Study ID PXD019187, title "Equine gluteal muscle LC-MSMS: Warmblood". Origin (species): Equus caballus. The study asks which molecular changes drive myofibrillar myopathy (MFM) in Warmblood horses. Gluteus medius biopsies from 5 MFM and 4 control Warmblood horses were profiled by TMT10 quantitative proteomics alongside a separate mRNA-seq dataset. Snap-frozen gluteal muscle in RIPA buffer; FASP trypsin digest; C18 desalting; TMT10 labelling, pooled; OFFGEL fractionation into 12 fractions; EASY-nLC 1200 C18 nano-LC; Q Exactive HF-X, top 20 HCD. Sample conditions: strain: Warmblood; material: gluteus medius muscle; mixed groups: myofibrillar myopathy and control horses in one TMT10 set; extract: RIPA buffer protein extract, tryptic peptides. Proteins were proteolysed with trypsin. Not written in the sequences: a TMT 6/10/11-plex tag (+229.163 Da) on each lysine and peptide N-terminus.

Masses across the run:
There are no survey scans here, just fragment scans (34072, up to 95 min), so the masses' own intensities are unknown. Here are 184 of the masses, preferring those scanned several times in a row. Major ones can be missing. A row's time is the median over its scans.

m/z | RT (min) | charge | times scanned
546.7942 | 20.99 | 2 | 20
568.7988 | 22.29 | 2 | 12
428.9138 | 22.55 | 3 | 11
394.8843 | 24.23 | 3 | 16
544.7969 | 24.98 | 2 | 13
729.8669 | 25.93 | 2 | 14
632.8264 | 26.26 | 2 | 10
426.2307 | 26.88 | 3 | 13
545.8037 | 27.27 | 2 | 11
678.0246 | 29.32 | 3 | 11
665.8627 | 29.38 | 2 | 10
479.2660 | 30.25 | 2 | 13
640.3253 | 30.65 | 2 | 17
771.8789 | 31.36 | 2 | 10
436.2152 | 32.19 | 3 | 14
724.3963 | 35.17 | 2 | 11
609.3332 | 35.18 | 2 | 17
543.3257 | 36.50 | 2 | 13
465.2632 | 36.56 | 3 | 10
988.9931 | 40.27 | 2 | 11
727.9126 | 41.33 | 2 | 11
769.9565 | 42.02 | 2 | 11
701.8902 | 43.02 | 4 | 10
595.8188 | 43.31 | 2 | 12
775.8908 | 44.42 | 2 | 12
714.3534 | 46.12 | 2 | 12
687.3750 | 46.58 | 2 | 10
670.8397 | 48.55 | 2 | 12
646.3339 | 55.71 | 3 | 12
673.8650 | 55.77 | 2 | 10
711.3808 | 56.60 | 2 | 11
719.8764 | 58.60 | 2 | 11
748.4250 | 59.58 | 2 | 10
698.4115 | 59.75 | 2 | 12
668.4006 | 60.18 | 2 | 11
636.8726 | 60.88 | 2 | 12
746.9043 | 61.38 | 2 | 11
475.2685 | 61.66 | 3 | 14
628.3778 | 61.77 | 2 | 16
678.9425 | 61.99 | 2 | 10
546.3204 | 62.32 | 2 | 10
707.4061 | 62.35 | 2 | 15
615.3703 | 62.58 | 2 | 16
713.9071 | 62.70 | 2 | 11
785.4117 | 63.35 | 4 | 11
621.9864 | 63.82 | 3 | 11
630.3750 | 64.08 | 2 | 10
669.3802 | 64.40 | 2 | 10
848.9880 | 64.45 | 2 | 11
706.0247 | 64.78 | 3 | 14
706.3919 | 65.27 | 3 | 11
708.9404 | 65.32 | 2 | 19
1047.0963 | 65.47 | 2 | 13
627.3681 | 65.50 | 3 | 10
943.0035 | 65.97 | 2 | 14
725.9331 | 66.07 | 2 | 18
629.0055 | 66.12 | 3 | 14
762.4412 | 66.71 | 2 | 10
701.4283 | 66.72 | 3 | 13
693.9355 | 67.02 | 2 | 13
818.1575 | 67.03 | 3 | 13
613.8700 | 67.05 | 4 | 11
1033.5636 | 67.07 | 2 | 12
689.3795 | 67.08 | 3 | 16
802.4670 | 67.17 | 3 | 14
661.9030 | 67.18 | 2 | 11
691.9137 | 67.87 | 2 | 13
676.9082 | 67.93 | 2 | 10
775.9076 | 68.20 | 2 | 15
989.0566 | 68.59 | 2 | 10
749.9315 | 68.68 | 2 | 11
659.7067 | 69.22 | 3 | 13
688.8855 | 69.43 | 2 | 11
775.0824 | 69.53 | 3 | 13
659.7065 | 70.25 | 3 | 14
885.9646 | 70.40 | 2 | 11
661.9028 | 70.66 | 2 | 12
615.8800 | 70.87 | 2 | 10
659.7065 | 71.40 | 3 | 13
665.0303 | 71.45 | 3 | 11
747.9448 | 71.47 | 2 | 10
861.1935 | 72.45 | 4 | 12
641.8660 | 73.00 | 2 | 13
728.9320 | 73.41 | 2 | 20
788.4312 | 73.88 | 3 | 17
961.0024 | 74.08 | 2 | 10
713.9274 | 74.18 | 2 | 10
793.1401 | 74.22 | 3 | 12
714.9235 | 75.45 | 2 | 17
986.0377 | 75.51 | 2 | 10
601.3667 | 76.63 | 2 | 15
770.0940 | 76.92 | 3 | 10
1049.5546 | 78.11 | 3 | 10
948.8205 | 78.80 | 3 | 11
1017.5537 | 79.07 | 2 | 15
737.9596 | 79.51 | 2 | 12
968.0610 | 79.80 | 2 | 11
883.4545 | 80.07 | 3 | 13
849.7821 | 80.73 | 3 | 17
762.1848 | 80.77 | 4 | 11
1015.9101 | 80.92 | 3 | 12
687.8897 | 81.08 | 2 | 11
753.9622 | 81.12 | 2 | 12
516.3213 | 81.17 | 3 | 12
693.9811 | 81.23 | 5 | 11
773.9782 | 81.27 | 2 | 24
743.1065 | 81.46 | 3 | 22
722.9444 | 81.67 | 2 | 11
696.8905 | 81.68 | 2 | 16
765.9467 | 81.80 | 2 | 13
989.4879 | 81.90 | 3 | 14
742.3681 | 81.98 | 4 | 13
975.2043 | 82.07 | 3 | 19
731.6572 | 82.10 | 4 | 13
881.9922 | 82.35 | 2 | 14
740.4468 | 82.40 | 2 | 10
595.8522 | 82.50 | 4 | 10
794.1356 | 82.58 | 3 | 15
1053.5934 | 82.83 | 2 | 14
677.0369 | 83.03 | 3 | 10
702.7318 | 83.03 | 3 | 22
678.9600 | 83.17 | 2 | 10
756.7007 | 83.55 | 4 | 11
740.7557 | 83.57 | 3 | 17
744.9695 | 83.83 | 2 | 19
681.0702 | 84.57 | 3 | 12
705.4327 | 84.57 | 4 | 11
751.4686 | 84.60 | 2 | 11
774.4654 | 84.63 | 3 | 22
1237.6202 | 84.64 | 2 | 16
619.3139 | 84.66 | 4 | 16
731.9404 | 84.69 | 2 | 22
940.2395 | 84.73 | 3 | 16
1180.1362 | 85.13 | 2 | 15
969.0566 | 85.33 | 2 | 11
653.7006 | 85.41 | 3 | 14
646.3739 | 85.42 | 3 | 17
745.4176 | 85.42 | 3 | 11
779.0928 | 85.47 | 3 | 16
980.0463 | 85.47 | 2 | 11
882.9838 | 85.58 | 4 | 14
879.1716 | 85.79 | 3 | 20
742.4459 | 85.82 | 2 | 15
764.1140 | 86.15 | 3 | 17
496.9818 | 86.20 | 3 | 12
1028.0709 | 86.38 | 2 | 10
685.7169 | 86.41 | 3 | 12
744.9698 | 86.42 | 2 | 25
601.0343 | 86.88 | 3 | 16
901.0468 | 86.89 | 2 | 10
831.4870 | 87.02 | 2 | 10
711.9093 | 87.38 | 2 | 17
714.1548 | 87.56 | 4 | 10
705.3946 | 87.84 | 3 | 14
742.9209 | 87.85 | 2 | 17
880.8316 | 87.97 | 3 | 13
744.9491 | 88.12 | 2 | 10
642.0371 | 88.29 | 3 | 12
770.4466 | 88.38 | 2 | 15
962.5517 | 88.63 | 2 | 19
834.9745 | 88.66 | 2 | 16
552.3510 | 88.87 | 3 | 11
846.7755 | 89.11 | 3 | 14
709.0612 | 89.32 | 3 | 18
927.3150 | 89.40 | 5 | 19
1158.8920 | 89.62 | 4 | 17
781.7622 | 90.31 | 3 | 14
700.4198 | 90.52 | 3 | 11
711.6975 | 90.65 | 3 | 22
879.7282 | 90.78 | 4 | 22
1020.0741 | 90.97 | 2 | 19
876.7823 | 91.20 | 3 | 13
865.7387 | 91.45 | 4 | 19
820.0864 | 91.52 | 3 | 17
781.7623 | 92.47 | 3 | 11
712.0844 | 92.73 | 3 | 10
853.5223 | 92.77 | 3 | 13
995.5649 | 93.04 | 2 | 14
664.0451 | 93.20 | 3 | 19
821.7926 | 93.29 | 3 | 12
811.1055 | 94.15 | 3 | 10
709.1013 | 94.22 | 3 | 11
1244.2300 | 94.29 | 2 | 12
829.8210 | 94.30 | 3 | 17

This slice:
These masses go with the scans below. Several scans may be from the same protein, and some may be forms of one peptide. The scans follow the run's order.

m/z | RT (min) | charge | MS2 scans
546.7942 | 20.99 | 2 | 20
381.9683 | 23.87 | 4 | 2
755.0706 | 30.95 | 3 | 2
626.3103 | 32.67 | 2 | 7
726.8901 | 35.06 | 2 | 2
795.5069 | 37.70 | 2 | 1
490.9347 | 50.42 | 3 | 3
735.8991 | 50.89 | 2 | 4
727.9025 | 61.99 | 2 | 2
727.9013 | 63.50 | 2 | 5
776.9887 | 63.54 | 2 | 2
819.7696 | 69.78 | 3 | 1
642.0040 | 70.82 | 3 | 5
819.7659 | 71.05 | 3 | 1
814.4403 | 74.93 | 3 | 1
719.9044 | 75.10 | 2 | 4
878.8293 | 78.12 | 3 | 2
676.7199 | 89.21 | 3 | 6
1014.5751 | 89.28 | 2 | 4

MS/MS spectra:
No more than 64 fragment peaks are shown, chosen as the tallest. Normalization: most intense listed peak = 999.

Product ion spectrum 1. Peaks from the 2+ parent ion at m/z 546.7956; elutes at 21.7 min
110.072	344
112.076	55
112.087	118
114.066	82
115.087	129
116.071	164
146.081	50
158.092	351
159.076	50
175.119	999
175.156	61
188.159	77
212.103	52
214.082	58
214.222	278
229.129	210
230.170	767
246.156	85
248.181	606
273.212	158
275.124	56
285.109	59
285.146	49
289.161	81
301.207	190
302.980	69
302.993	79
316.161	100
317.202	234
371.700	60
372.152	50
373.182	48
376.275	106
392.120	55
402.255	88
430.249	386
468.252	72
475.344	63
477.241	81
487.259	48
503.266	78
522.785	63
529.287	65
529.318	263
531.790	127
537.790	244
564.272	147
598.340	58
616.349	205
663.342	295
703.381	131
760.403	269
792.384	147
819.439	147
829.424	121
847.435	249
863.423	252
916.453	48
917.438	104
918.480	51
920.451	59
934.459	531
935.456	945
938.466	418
Peptide: AEVSSGSAR (99%)
Annotated peaks: imm. R-NH3 at 112.087; y1-NH3+ at 158.092; int SA at 159.076; y1+ at 175.119; y2-NH3+ at 229.129; whole tag at 230.170; y2+ at 246.156; a1+ at 273.212; b1+ at 301.207; y3-NH3+ at 316.161; y4-NH3+ at 373.182; a2+ at 402.255; b2+ at 430.249; y5+ at 477.241; b3+ at 529.318; prec-H2O++ at 537.790; y6+ at 564.272; b4-H2O+ at 598.340; b4+ at 616.349; y7+ at 663.342; b5+ at 703.381; b6+ at 760.403; y8+ at 792.384; a7+ at 819.439; b7-H2O+ at 829.424; b7+ at 847.435; b8+ at 918.480

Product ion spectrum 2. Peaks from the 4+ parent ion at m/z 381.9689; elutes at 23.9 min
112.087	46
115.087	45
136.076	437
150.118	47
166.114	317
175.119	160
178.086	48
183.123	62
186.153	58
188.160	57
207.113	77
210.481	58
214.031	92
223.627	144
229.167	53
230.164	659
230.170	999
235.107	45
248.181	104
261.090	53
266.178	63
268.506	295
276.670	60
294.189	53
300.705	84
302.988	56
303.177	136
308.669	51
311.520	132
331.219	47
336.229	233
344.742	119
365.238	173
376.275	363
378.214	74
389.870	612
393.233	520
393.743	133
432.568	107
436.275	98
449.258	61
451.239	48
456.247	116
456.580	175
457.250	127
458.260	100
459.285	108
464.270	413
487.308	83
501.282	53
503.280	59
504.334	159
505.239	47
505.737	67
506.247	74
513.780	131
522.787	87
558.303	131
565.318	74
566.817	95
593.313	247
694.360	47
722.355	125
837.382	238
Peptide: YAEEDRRK (98%)
Annotated peaks: imm. R-NH3 at 112.087; imm. Y at 136.076; y3+++ at 230.164; whole tag at 230.170; y4+++ at 268.506; y5+++ at 311.520; y3-NH3++ at 336.229; y3++ at 344.742; a1+ at 365.238; y1+ at 376.275; y7+++ at 378.214; b1+ at 393.233; y4-NH3++ at 393.743; a2+ at 436.275; y5-NH3++ at 458.260; b2+ at 464.270; y6-NH3++ at 522.787; y7-NH3++ at 558.303; a3+ at 565.318; y7++ at 566.817; b3+ at 593.313; a4+ at 694.360; b4+ at 722.355; b5+ at 837.382

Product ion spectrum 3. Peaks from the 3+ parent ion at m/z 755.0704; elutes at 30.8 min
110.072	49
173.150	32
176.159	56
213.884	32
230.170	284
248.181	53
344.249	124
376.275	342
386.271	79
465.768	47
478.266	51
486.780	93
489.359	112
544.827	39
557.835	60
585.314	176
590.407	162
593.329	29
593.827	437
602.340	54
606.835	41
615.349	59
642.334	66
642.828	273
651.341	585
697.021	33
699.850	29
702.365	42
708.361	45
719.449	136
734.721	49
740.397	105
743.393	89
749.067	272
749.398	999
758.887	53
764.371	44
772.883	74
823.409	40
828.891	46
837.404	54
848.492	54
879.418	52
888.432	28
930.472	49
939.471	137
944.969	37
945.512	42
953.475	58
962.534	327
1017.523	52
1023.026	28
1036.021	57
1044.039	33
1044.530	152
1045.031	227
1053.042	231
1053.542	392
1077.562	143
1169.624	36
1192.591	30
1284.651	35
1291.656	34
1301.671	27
Peptide: RGQTSGRVDDNEETIK (99%)
Annotated peaks: whole tag at 230.170; y1+ at 376.275; b1+ at 386.271; b7-NH3++ at 478.266; b7++ at 486.780; y2+ at 489.359; b9-NH3++ at 585.314; y3+ at 590.407; b9++ at 593.827; b10-H2O++ at 642.334; b10-NH3++ at 642.828; b10++ at 651.341; b11-NH3++ at 699.850; b11++ at 708.361; y4+ at 719.449; prec-H2O+++ at 749.067; prec-NH3+++ at 749.398; b12-NH3++ at 764.371; b12++ at 772.883; b13-NH3++ at 828.891; b13++ at 837.404; y5+ at 848.492; b14-NH3++ at 879.418; y15-H2O++ at 930.472; y15++ at 939.471; y6-NH3+ at 945.512; y6+ at 962.534; y7+ at 1077.562; b9-NH3+ at 1169.624; y8+ at 1192.591; b10-NH3+ at 1284.651; y9+ at 1291.656; b10+ at 1301.671

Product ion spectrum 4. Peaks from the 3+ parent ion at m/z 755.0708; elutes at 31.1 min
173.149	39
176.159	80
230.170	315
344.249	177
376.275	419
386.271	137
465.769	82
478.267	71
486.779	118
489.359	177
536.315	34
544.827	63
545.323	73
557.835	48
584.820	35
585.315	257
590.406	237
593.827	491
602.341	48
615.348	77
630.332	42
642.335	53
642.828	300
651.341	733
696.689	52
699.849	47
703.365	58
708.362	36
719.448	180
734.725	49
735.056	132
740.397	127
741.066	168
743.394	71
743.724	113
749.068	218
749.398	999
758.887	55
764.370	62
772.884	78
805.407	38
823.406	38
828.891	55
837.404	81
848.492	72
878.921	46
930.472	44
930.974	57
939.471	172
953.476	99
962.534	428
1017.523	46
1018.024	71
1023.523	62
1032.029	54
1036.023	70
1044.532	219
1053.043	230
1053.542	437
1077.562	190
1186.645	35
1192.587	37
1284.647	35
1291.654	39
Same precursor as scan 3 and at about the same time. The peaks in common include scan 3's y3+, y4+, y5+, y6+, y7+, y8+, y9+ and y15++.
Peptide: RGQTSGRVDDNEETIK (99%)
Annotated peaks: whole tag at 230.170; y1+ at 376.275; b1+ at 386.271; b7-NH3++ at 478.267; b7++ at 486.779; y2+ at 489.359; b8++ at 536.315; b9-H2O++ at 584.820; b9-NH3++ at 585.315; y3+ at 590.406; b9++ at 593.827; b10-H2O++ at 642.335; b10-NH3++ at 642.828; b10++ at 651.341; b11-NH3++ at 699.849; b11++ at 708.362; y4+ at 719.448; prec-H2O+++ at 749.068; prec-NH3+++ at 749.398; b12-NH3++ at 764.370; b12++ at 772.884; b13-NH3++ at 828.891; b13++ at 837.404; y5+ at 848.492; b14-H2O++ at 878.921; y15-H2O++ at 930.472; y15-H2O++ 13C at 930.974; y15++ at 939.471; y6+ at 962.534; y7+ at 1077.562; b9+ at 1186.645; y8+ at 1192.587; b10-NH3+ at 1284.647; y9+ at 1291.654

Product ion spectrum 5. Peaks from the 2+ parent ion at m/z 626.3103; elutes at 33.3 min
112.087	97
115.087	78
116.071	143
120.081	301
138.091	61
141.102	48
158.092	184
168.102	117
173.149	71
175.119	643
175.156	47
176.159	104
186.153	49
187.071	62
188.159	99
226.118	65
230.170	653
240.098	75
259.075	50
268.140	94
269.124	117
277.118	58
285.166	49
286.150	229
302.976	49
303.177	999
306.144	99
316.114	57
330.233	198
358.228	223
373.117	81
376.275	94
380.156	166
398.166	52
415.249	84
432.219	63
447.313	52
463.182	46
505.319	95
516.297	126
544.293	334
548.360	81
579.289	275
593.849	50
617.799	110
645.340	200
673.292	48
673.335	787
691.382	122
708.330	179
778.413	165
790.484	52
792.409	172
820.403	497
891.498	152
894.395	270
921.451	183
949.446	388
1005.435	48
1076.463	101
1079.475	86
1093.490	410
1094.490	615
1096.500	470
Peptide: QGEEFEQR (99%)
Annotated peaks: imm. R-NH3 at 112.087; imm. F at 120.081; y1-NH3+ at 158.092; y1+ at 175.119; int GE at 187.071; whole tag at 230.170; int EF at 277.118; y2-H2O+ at 285.166; y2-NH3+ at 286.150; y2+ at 303.177; int GEE at 316.114; a1+ at 330.233; b1+ at 358.228; b2+ at 415.249; y3+ at 432.219; int GEEF at 463.182; a3+ at 516.297; b3+ at 544.293; y4+ at 579.289; prec-NH3++ at 617.799; a4+ at 645.340; b4+ at 673.335; y5+ at 708.330; a5+ at 792.409; b5+ at 820.403; y7+ at 894.395; a6+ at 921.451; b6+ at 949.446

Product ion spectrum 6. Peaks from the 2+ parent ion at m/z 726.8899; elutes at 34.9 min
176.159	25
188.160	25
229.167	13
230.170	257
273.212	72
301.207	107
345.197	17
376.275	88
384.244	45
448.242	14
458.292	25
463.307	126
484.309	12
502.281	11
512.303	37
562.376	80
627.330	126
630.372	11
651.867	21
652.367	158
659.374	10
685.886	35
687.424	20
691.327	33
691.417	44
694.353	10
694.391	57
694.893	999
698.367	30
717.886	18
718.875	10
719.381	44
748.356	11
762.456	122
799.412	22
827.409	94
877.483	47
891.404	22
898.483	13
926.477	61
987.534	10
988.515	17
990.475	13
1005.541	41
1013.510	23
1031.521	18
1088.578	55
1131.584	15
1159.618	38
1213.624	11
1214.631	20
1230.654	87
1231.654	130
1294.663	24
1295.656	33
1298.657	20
Peptide: AM(ox)QDAEVSK (99%)
Annotated peaks: whole tag at 230.170; a1+ at 273.212; b1+ at 301.207; y1+ at 376.275; b2-CH4SO+ at 384.244; b2+ at 448.242; y2+ at 463.307; b3-CH4SO+ at 512.303; y3+ at 562.376; b4-CH4SO+ at 627.330; b4+ at 691.327; y4+ at 691.417; prec-CH4SO++ at 694.893; b5-CH4SO+ at 698.367; prec-H2O++ at 717.886; y5+ at 762.456; b6-CH4SO+ at 827.409; y6+ at 877.483; b6+ at 891.404; b7-CH4SO+ at 926.477; y7-H2O+ at 987.534; y7-NH3+ at 988.515; b7+ at 990.475; y7+ at 1005.541; b8-CH4SO+ at 1013.510; y8-CH4SO+ at 1088.578

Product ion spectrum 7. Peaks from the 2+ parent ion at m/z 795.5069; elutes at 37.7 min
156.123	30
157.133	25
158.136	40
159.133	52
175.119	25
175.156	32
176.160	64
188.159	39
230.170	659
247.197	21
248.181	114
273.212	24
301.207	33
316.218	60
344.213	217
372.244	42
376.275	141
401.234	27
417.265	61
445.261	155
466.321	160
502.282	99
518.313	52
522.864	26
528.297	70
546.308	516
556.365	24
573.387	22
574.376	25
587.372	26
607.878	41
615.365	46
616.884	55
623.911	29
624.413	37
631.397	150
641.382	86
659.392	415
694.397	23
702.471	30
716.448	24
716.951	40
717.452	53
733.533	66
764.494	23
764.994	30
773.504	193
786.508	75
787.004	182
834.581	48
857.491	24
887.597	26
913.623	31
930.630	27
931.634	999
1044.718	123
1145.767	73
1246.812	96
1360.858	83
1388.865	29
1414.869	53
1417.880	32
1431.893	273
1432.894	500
Peptide: NTTIPTKK (99%)
Annotated peaks: whole tag at 230.170; a1+ at 316.218; b1+ at 344.213; y1+ at 376.275; a2+ at 417.265; b2+ at 445.261; y4++ at 466.321; a3+ at 518.313; y5++ at 522.864; b3-H2O+ at 528.297; b3+ at 546.308; int PTK at 556.365; y6++ at 573.387; b7++ at 607.878; y7++ at 623.911; y7++ 13C at 624.413; a4+ at 631.397; b4-H2O+ at 641.382; b4+ at 659.392; y2+ at 733.533; prec-H2O++ at 786.508; prec-NH3++ at 787.004; y3+ at 834.581; b6+ at 857.491; y4-H2O+ at 913.623; y4+ at 931.634; y5+ at 1044.718; y6+ at 1145.767; y7+ at 1246.812

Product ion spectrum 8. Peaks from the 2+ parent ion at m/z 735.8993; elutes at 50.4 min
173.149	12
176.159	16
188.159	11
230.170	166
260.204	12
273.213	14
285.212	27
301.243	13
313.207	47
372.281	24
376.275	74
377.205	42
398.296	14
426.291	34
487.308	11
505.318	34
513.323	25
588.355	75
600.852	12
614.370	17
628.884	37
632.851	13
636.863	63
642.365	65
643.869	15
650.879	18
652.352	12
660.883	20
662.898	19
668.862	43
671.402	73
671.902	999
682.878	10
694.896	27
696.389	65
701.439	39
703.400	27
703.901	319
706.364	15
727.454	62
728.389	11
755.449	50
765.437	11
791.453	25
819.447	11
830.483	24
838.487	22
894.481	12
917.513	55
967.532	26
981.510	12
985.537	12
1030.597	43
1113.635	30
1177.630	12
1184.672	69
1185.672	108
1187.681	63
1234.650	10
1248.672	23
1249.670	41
Peptide: M(ox)LSEIM(ox)EK (90%)
Annotated peaks: whole tag at 230.170; y1+ at 376.275; b1+ at 377.205; b2-CH4SO+ at 426.291; y2-H2O+ at 487.308; y2+ at 505.318; b3-CH4SO+ at 513.323; y3-CH4SO+ at 588.355; b4-CH4SO+ at 642.365; y3+ at 652.352; y4-CH4SO+ at 701.439; prec-CH4SO++ at 703.901; b4+ at 706.364; b5-CH4SO+ at 755.449; y4+ at 765.437; a5+ at 791.453; b5+ at 819.447; y5-CH4SO+ at 830.483; y5+ at 894.481; y6-CH4SO+ at 917.513; y6+ at 981.510; y7-CH4SO+ at 1030.597

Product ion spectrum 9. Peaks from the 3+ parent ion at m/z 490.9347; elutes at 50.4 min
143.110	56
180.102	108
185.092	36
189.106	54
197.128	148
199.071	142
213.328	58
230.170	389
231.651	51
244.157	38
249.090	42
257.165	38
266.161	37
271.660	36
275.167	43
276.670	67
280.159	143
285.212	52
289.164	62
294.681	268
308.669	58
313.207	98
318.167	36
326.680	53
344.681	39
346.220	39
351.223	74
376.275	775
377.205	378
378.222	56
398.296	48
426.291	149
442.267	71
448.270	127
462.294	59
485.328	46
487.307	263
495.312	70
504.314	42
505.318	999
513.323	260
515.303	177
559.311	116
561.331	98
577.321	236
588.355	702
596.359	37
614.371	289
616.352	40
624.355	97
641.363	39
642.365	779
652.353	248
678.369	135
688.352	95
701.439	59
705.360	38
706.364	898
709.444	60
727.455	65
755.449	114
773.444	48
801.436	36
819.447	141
Same neutral mass as scan 8, in a different charge state and at about the same time. The peaks in common include that scan's b1+, b4+, b5+, y1+, y2+ and y3+.
Peptide: M(ox)LSEIM(ox)EK (99%)
Annotated peaks: whole tag at 230.170; y2-H2O++ at 244.157; y3-CH4SO++ at 294.681; y3-NH3++ at 318.167; y3++ at 326.680; y1+ at 376.275; b1+ at 377.205; b2-CH4SO+ at 426.291; a2+ at 462.294; y2-H2O+ at 487.307; y2+ at 505.318; b3-CH4SO+ at 513.323; b3-H2O+ at 559.311; b3+ at 577.321; y3-CH4SO+ at 588.355; b4-CH4SO+ at 642.365; y3+ at 652.353; a4+ at 678.369; b4-H2O+ at 688.352; y4-CH4SO+ at 701.439; b4+ at 706.364; b5-CH4SO+ at 755.449; b5-H2O+ at 801.436; b5+ at 819.447

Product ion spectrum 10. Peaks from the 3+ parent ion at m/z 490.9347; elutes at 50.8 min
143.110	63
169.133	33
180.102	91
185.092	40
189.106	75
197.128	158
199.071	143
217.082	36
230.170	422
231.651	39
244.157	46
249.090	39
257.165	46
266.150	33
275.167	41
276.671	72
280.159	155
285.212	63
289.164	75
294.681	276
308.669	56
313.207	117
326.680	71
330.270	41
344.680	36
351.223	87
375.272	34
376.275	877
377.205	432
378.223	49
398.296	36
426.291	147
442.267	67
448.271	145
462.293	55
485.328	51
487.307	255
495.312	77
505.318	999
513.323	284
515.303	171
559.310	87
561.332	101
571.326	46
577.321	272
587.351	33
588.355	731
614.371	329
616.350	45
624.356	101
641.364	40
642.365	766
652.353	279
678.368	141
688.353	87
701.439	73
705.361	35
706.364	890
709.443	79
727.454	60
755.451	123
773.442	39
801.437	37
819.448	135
Same precursor as scan 9 and at about the same time. Recurring here: that scan's b1+, b3+, b4+, b5+, y1+, y2+, y3+ and y3++.
Peptide: M(ox)LSEIM(ox)EK (99%)
Annotated peaks: int SE-H2O at 199.071; int SE at 217.082; whole tag at 230.170; y2-H2O++ at 244.157; y3-CH4SO++ at 294.681; y3++ at 326.680; y1+ at 376.275; b1+ at 377.205; b2-CH4SO+ at 426.291; a2+ at 462.293; y2-H2O+ at 487.307; y2+ at 505.318; b3-CH4SO+ at 513.323; b3-H2O+ at 559.310; b3+ at 577.321; y3-CH4SO+ at 588.355; b4-CH4SO+ at 642.365; y3+ at 652.353; a4+ at 678.368; b4-H2O+ at 688.353; y4-CH4SO+ at 701.439; b4+ at 706.364; b5-CH4SO+ at 755.451; b5-H2O+ at 801.437; b5+ at 819.448

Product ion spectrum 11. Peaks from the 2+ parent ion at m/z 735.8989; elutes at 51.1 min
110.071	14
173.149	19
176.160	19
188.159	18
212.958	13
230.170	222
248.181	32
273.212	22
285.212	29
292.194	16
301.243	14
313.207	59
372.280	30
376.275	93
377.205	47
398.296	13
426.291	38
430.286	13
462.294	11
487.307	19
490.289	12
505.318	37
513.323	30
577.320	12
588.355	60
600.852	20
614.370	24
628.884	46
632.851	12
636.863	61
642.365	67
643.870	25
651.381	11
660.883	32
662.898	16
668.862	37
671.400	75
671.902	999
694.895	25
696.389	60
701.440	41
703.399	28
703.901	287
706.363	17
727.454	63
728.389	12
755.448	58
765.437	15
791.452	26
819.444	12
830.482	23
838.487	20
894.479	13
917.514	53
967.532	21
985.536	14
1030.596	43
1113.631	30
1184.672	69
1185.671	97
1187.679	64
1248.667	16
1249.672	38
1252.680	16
The same precursor as scan 8. The peaks in common include scan 8's b1+, b4+, b5+, y1+, y2+, y4+ and y5+.
Peptide: M(ox)LSEIM(ox)EK (90%)
Annotated peaks: whole tag at 230.170; y1+ at 376.275; b1+ at 377.205; b2-CH4SO+ at 426.291; a2+ at 462.294; y2-H2O+ at 487.307; b2+ at 490.289; y2+ at 505.318; b3-CH4SO+ at 513.323; b3+ at 577.320; y3-CH4SO+ at 588.355; b4-CH4SO+ at 642.365; y4-CH4SO+ at 701.440; prec-CH4SO++ at 703.901; b4+ at 706.363; b5-CH4SO+ at 755.448; y4+ at 765.437; a5+ at 791.452; b5+ at 819.444; y5-CH4SO+ at 830.482; y5+ at 894.479; y6-CH4SO+ at 917.514; y7-CH4SO+ at 1030.596

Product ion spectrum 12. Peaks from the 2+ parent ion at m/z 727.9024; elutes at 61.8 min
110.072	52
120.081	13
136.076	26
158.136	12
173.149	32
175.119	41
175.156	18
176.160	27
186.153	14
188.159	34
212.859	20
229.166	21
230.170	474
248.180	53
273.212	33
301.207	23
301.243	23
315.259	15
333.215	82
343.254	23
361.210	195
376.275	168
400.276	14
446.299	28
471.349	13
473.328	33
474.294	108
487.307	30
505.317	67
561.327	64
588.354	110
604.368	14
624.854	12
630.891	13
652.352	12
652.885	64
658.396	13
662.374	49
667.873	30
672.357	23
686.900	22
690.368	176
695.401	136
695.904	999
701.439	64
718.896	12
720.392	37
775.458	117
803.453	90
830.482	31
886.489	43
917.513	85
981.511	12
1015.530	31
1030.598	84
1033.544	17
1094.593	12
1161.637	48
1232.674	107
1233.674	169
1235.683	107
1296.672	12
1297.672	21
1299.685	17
Against scan 9, the neutral mass is about 15.99 Da lighter. Shared peaks include that scan's y1+, y2+ and y3+. Moved by the same mass: scan 9's b1+ to 361.210, b3+ to 561.327, b4+ to 690.368, b5+ to 803.453.
Peptide: MLSEIM(ox)EK (99%)
Annotated peaks: whole tag at 230.170; a1+ at 333.215; b1+ at 361.210; y1+ at 376.275; a2+ at 446.299; b2+ at 474.294; y2-H2O+ at 487.307; y2+ at 505.317; b3+ at 561.327; y3-CH4SO+ at 588.354; y3+ at 652.352; a4+ at 662.374; b4-H2O+ at 672.357; b4+ at 690.368; prec-CH4SO++ at 695.904; y4-CH4SO+ at 701.439; prec-H2O++ at 718.896; a5+ at 775.458; b5+ at 803.453; y5-CH4SO+ at 830.482; b6-CH4SO+ at 886.489; y6-CH4SO+ at 917.513; y6+ at 981.511; b7-CH4SO+ at 1015.530; y7-CH4SO+ at 1030.598; y7+ at 1094.593

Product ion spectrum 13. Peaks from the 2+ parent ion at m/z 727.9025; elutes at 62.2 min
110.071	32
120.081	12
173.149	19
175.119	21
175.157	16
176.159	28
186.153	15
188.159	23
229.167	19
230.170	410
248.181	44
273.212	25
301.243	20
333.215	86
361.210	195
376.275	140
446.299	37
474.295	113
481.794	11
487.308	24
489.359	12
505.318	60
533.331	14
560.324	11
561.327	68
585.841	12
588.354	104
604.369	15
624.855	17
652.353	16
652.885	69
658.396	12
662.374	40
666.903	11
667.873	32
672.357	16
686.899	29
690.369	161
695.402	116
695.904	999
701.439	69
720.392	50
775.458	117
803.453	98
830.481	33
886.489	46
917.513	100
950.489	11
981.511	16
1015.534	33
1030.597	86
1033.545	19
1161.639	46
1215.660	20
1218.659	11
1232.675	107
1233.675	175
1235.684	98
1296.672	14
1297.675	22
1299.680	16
Same precursor as scan 12 and at about the same time. The peaks in common include that scan's b2+, b3+, b4+, b5+, y1+, y2+, y3+ and y6+.
Peptide: MLSEIM(ox)EK (99%)
Annotated peaks: whole tag at 230.170; a1+ at 333.215; b1+ at 361.210; y1+ at 376.275; a2+ at 446.299; b2+ at 474.295; y2-H2O+ at 487.308; y2+ at 505.318; a3+ at 533.331; b3+ at 561.327; y3-CH4SO+ at 588.354; y3+ at 652.353; a4+ at 662.374; b4-H2O+ at 672.357; b4+ at 690.369; prec-CH4SO++ at 695.904; y4-CH4SO+ at 701.439; a5+ at 775.458; b5+ at 803.453; y5-CH4SO+ at 830.481; b6-CH4SO+ at 886.489; y6-CH4SO+ at 917.513; b6+ at 950.489; y6+ at 981.511; b7-CH4SO+ at 1015.534; y7-CH4SO+ at 1030.597

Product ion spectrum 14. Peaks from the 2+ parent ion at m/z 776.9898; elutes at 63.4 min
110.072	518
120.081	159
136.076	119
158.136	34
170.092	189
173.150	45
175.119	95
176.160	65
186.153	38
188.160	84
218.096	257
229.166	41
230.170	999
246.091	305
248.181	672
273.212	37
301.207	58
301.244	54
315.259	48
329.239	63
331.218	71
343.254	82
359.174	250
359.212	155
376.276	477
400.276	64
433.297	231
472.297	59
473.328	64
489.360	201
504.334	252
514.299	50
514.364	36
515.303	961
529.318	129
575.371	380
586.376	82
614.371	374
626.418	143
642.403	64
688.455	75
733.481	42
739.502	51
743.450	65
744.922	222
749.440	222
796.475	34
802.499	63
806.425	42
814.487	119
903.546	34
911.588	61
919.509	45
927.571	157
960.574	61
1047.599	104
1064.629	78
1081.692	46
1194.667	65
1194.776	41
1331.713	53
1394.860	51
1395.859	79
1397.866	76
Peptide: ELGITALHIK (99%)
Annotated peaks: imm. H at 110.072; whole tag at 230.170; a1+ at 331.218; b1+ at 359.212; y1+ at 376.276; b2+ at 472.297; y2+ at 489.360; b3+ at 529.318; y3+ at 626.418; b4+ at 642.403; y4+ at 739.502; b5+ at 743.450; b6-H2O+ at 796.475; b6+ at 814.487; y6+ at 911.588; b7+ at 927.571; b8+ at 1064.629; y8+ at 1081.692; y9+ at 1194.776

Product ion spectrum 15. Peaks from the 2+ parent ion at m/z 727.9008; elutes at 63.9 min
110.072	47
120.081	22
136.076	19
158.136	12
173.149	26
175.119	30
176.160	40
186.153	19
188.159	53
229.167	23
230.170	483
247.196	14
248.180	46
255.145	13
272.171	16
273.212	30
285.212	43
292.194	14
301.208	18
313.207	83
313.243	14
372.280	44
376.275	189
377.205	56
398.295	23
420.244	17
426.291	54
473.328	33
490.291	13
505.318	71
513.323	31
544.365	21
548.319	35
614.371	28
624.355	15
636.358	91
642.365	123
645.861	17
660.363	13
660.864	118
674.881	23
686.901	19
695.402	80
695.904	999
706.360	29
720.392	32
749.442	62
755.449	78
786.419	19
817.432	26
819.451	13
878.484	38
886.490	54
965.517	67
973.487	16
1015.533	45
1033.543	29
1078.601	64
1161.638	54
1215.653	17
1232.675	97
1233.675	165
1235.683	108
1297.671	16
Relative to scan 9, this peptide measures about 16.00 Da lighter. Recurring here: scan 9's b1+, b4+, b5+, y1+ and y2+. Moved by the same mass: scan 9's y3+ to 636.358.
Peptide: M(ox)LSEIMEK (99%)
Annotated peaks: whole tag at 230.170; y1+ at 376.275; b1+ at 377.205; b2-CH4SO+ at 426.291; b2+ at 490.291; y2+ at 505.318; b3-CH4SO+ at 513.323; y3+ at 636.358; b4-CH4SO+ at 642.365; prec-CH4SO++ at 695.904; b4+ at 706.360; y4+ at 749.442; b5-CH4SO+ at 755.449; b5+ at 819.451; y5+ at 878.484; b6-CH4SO+ at 886.490; y6+ at 965.517; b7-CH4SO+ at 1015.533; y7+ at 1078.601

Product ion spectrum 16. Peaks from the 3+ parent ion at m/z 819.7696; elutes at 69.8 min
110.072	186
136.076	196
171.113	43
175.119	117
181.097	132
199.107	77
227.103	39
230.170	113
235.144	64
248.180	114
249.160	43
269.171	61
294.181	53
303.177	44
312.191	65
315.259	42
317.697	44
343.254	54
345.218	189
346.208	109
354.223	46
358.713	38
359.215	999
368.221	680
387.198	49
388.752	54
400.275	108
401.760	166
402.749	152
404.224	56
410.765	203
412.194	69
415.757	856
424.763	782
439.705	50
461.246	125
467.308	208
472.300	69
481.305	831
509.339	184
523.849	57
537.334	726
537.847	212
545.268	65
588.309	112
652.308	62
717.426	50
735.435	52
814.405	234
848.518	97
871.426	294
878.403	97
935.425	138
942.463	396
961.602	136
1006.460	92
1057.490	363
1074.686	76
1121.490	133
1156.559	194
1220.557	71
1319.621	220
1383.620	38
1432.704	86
Peptide: IGHPTLLLYVDAGPETM(ox)TQR (99%)
Annotated peaks: imm. H at 110.072; imm. Y at 136.076; int PT-CO at 171.113; y1+ at 175.119; int PT-H2O at 181.097; int PT at 199.107; int PE at 227.103; whole tag at 230.170; b3++ at 269.171; int PTL-H2O at 294.181; y2+ at 303.177; int PTL at 312.191; a1+ at 315.259; b4++ at 317.697; b1+ at 343.254; b5-H2O++ at 359.215; b5++ at 368.221; y3-NH3+ at 387.198; b2+ at 400.275; y3+ at 404.224; b6-H2O++ at 415.757; b6++ at 424.763; y7++ at 439.705; b7-H2O++ at 472.300; b7++ at 481.305; a3+ at 509.339; b3+ at 537.334; b8++ at 537.847; y5-CH4SO+ at 588.309; y5+ at 652.308; b5-H2O+ at 717.426; b5+ at 735.435; y7-CH4SO+ at 814.405; b6+ at 848.518; y8-CH4SO+ at 871.426; y7+ at 878.403; y8+ at 935.425; y9-CH4SO+ at 942.463; b7+ at 961.602; y9+ at 1006.460; y10-CH4SO+ at 1057.490; b8+ at 1074.686; y10+ at 1121.490; y11-CH4SO+ at 1156.559; y11+ at 1220.557; y12-CH4SO+ at 1319.621; y12+ at 1383.620; y13-CH4SO+ at 1432.704

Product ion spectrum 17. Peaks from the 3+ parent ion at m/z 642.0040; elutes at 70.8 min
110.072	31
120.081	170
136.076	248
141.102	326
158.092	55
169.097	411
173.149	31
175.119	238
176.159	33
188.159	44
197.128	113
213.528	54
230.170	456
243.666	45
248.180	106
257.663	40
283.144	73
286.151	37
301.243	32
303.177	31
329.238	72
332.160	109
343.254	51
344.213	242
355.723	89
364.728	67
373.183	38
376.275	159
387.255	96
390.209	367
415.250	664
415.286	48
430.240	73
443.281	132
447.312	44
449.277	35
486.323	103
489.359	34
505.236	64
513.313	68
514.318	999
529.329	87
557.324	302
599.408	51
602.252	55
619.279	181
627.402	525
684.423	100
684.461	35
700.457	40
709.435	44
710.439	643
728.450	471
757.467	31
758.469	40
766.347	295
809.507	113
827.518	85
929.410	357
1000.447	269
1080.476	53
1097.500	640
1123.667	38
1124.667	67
Peptide: NAVITVPAYFNDSQR (99%)
Annotated peaks: imm. F at 120.081; imm. Y at 136.076; int PA-CO at 141.102; y1-NH3+ at 158.092; int PA at 169.097; y1+ at 175.119; int VP at 197.128; whole tag at 230.170; y2-NH3+ at 286.151; y2+ at 303.177; int PAY at 332.160; b1+ at 344.213; y3-NH3+ at 373.183; a2+ at 387.255; y3+ at 390.209; b2+ at 415.250; a3+ at 486.323; y4+ at 505.236; b3+ at 514.318; a4+ at 599.408; y5-NH3+ at 602.252; y5+ at 619.279; b4+ at 627.402; a5+ at 700.457; b5-H2O+ at 710.439; b5+ at 728.450; y6+ at 766.347; b6-H2O+ at 809.507; b6+ at 827.518; y7+ at 929.410; y8+ at 1000.447; y9-NH3+ at 1080.476; y9+ at 1097.500

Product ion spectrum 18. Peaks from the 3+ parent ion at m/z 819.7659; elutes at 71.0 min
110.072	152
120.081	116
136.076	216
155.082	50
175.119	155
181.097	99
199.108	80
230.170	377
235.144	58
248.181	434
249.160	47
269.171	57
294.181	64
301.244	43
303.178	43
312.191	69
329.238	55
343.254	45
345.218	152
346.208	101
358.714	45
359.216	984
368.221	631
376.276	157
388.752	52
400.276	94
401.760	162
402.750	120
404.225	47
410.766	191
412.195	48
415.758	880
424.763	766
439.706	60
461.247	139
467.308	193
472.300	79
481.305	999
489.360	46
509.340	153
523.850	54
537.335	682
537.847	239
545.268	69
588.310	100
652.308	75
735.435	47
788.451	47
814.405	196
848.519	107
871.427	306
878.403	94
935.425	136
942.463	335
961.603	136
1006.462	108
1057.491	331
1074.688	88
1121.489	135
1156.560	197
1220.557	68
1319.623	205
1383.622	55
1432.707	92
The same precursor as scan 16. Shared peaks include scan 16's y5+, y7+, y7++, y8+, y9+, y10+, y11+ and y12+.
Peptide: IGHPTLLLYVDAGPETM(ox)TQR (99%)
Annotated peaks: imm. H at 110.072; imm. Y at 136.076; int GP at 155.082; y1+ at 175.119; int PT-H2O at 181.097; int PT at 199.108; whole tag at 230.170; b3++ at 269.171; int PTL-H2O at 294.181; y2+ at 303.178; int PTL at 312.191; b1+ at 343.254; b5-H2O++ at 359.216; b5++ at 368.221; b2+ at 400.276; y3+ at 404.225; b6-H2O++ at 415.758; b6++ at 424.763; y7++ at 439.706; b7-H2O++ at 472.300; b7++ at 481.305; a3+ at 509.340; b3+ at 537.335; b8++ at 537.847; y5-CH4SO+ at 588.310; y5+ at 652.308; b5+ at 735.435; y7-CH4SO+ at 814.405; b6+ at 848.519; y8-CH4SO+ at 871.427; y7+ at 878.403; y8+ at 935.425; y9-CH4SO+ at 942.463; b7+ at 961.603; y9+ at 1006.462; y10-CH4SO+ at 1057.491; b8+ at 1074.688; y10+ at 1121.489; y11-CH4SO+ at 1156.560; y11+ at 1220.557; y12-CH4SO+ at 1319.623; y12+ at 1383.622; y13-CH4SO+ at 1432.707

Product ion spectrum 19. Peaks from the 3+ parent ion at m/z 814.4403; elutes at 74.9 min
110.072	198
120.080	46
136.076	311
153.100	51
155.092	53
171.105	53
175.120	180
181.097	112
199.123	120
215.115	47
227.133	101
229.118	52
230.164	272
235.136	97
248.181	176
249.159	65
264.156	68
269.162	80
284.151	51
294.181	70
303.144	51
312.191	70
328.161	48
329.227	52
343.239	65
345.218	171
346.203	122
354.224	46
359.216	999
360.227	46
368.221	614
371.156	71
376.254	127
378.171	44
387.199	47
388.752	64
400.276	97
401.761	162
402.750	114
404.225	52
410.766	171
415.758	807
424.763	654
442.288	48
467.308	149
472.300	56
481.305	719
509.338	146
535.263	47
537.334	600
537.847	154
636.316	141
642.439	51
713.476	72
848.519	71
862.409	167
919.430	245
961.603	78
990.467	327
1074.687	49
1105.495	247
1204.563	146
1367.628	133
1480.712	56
Relative to scan 18, the neutral mass is about 15.98 Da lighter. Shared peaks include scan 18's b6+, b6++, b7+, b7++, b8+, b8++, y1+ and y3+. Shifted by that mass: that scan's y5+ to 636.316, y7+ to 862.409, y8+ to 919.430, y9+ to 990.467, y10+ to 1105.495.
Peptide: IGHPTLLLYVDAGPETMTQR (99%)
Annotated peaks: imm. H at 110.072; imm. Y at 136.076; y1+ at 175.120; int PTL-H2O at 294.181; int PTL at 312.191; b5-H2O++ at 359.216; b5++ at 368.221; y3-NH3+ at 387.199; b2+ at 400.276; y3+ at 404.225; b6-H2O++ at 415.758; b6++ at 424.763; b7-H2O++ at 472.300; b7++ at 481.305; a3+ at 509.338; y4+ at 535.263; b3+ at 537.334; b8++ at 537.847; y5+ at 636.316; b6+ at 848.519; y7+ at 862.409; y8+ at 919.430; b7+ at 961.603; y9+ at 990.467; b8+ at 1074.687; y10+ at 1105.495; y11+ at 1204.563; y12+ at 1367.628; y13+ at 1480.712

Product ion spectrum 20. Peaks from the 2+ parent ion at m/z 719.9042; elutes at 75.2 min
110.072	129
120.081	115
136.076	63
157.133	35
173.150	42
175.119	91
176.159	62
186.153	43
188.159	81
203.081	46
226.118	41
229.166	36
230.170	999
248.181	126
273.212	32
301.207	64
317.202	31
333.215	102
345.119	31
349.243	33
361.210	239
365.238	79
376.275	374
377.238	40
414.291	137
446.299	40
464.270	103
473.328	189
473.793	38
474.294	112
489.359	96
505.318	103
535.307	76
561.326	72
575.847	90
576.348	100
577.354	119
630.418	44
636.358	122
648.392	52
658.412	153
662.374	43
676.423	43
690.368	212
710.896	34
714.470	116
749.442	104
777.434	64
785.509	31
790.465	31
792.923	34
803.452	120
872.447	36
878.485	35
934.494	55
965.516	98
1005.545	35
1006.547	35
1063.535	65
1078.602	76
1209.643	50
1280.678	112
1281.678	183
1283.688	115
Against scan 15, this peptide measures about 15.99 Da lighter. Recurring here: that scan's y1+, y2+, y3+, y4+, y5+, y6+ and y7+. Moved by the same mass: that scan's b1+ to 361.210, b2+ to 474.294, b4+ to 690.368, b5+ to 803.452.
Peptide: MLSEIMEK (99%)
Annotated peaks: whole tag at 230.170; a1+ at 333.215; b1+ at 361.210; y1+ at 376.275; a2+ at 446.299; b2+ at 474.294; y2+ at 505.318; b3+ at 561.326; y3+ at 636.358; a4+ at 662.374; b4+ at 690.368; prec-H2O++ at 710.896; y4+ at 749.442; b5+ at 803.452; y5+ at 878.485; b6+ at 934.494; y6+ at 965.516; b7+ at 1063.535; y7+ at 1078.602

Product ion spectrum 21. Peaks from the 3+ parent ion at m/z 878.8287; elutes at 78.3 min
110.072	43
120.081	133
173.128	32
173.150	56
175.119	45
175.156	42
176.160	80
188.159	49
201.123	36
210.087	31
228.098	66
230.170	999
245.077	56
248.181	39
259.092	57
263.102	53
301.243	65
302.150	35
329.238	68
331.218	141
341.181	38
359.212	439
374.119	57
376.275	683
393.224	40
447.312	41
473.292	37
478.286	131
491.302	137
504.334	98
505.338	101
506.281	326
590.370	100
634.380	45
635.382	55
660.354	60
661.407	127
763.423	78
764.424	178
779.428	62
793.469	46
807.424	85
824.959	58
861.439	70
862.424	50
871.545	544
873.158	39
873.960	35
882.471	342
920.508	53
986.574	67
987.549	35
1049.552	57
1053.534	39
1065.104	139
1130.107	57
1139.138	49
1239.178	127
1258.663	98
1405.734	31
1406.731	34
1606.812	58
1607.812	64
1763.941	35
Peptide: EFPGFLENQKDPLAVDK (99%)
Annotated peaks: imm. F at 120.081; whole tag at 230.170; int FPG at 302.150; a1+ at 331.218; b1+ at 359.212; y1+ at 376.275; y2-H2O+ at 473.292; a2+ at 478.286; y2+ at 491.302; b2+ at 506.281; y3+ at 590.370; b4+ at 660.354; y4+ at 661.407; a5+ at 779.428; y10++ at 793.469; b5+ at 807.424; b10++ at 824.959; y6+ at 871.545; prec-NH3+++ at 873.158; b11-NH3++ at 873.960; b11++ at 882.471; b6+ at 920.508; y7+ at 986.574; b13++ at 987.549; b7+ at 1049.552; y15++ at 1065.104; b16++ at 1130.107; b11+ at 1763.941

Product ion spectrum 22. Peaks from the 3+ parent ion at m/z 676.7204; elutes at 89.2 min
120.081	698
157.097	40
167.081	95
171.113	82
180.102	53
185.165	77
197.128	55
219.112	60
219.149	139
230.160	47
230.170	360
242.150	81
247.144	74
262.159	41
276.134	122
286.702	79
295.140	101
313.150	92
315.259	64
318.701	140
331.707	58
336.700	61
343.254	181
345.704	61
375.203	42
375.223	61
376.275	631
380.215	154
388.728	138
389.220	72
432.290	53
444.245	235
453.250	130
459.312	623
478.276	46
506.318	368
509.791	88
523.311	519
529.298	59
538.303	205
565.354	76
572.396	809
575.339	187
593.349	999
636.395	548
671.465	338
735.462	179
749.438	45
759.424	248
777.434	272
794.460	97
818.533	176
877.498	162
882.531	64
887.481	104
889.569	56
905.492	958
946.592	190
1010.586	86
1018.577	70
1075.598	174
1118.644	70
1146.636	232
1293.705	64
Peptide: LYSPSQIGAFVLM(ox)K (99%)
Annotated peaks: imm. F at 120.081; int IG at 171.113; int AF at 219.112; int FV-CO at 219.149; y2-CH4SO++ at 230.160; whole tag at 230.170; int QI at 242.150; int FV at 247.144; y2++ at 262.159; int GAF at 276.134; y3-CH4SO++ at 286.702; int PSQ-H2O at 295.140; int PSQ at 313.150; a1+ at 315.259; y3++ at 318.701; b1+ at 343.254; int GAFV at 375.203; y1+ at 376.275; int IGAF at 389.220; y2-CH4SO+ at 459.312; b2+ at 506.318; y2+ at 523.311; a3+ at 565.354; y3-CH4SO+ at 572.396; b3-H2O+ at 575.339; b3+ at 593.349; y3+ at 636.395; y4-CH4SO+ at 671.465; y4+ at 735.462; a5+ at 749.438; b5-H2O+ at 759.424; b5+ at 777.434; y5-CH4SO+ at 818.533; a6+ at 877.498; y5+ at 882.531; b6-H2O+ at 887.481; y6-CH4SO+ at 889.569; b6+ at 905.492; y7-CH4SO+ at 946.592; y7+ at 1010.586; b7+ at 1018.577; b8+ at 1075.598; a9+ at 1118.644; b9+ at 1146.636; b10+ at 1293.705

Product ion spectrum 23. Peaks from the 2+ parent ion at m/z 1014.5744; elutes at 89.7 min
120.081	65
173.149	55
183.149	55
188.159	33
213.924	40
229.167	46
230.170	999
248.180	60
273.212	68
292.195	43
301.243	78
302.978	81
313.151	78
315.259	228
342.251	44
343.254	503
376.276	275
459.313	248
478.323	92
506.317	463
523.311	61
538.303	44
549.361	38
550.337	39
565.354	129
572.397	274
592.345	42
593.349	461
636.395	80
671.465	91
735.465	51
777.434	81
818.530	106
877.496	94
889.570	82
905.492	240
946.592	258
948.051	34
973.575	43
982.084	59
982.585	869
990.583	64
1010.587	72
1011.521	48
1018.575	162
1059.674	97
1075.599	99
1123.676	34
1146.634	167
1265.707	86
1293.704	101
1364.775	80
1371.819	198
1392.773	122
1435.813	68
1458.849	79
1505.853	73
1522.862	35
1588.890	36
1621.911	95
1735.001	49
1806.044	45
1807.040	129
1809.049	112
The same neutral mass as scan 22, in a different charge state and at about the same time. Recurring here: scan 22's b8+, b9+, b10+, y1+, y2+, y3+, y4+ and y7+.
Peptide: LYSPSQIGAFVLM(ox)K (99%)
Annotated peaks: imm. F at 120.081; whole tag at 230.170; int PSQ at 313.151; a1+ at 315.259; b1+ at 343.254; y1+ at 376.276; y2-CH4SO+ at 459.313; a2+ at 478.323; b2+ at 506.317; y2+ at 523.311; a3+ at 565.354; y3-CH4SO+ at 572.397; b3+ at 593.349; y3+ at 636.395; y4-CH4SO+ at 671.465; y4+ at 735.465; b5+ at 777.434; y5-CH4SO+ at 818.530; a6+ at 877.496; y6-CH4SO+ at 889.570; b6+ at 905.492; y7-CH4SO+ at 946.592; prec-CH4SO++ at 982.585; a7+ at 990.583; y7+ at 1010.587; b7+ at 1018.575; y8-CH4SO+ at 1059.674; b8+ at 1075.599; y8+ at 1123.676; b9+ at 1146.634; a10+ at 1265.707; b10+ at 1293.704; a11+ at 1364.775; y11-CH4SO+ at 1371.819; b11+ at 1392.773; y11+ at 1435.813; y12-CH4SO+ at 1458.849; b12+ at 1505.853; y12+ at 1522.862; b13-CH4SO+ at 1588.890; y13-CH4SO+ at 1621.911

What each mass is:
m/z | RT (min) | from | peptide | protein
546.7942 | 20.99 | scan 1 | AEVSSGSAR | AK1
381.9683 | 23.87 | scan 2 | YAEEDRRK | HSPA9
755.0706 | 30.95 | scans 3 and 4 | RGQTSGRVDDNEETIK | AK1
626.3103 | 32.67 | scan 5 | QGEEFEQR | AK1
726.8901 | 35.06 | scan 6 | AM(ox)QDAEVSK | HSPA9
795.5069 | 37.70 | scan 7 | NTTIPTKK | HSPA9
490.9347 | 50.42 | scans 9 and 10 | M(ox)LSEIM(ox)EK | AK1
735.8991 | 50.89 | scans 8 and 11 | M(ox)LSEIM(ox)EK | AK1
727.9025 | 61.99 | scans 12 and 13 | MLSEIM(ox)EK | AK1
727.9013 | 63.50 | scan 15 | M(ox)LSEIMEK | AK1
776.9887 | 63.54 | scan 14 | ELGITALHIK | RPS14
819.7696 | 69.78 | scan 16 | IGHPTLLLYVDAGPETM(ox)TQR | AK1
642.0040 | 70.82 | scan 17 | NAVITVPAYFNDSQR | HSPA9
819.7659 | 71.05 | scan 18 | IGHPTLLLYVDAGPETM(ox)TQR | AK1
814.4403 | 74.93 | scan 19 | IGHPTLLLYVDAGPETMTQR | AK1
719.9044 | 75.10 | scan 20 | MLSEIMEK | AK1
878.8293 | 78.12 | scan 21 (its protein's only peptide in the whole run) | EFPGFLENQKDPLAVDK | Protein S100-A10 (A0A9L0TBL5) (rests on one peptide)
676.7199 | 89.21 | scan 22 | LYSPSQIGAFVLM(ox)K | HSPA9
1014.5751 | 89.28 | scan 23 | LYSPSQIGAFVLM(ox)K | HSPA9

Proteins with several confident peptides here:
- Scans 1, 3, 4, 5, 8, 9, 10, 11, 12, 13, 15, 16, 18, 19 and 20: 5 peptides of Adenylate kinase isoenzyme 1 (AK1, A0A3Q2IFY3). These scans cover residues 131-139, 142-149, 187-214 and 218-233 of its 280 residues.
- Scans 2, 6, 7, 17, 22 and 23: 5 peptides of Stress-70 protein, mitochondrial (HSPA9, F7C373). These scans cover residues 160-173, 188-202, 369-377, 461-468 and 568-575 of its 679 residues.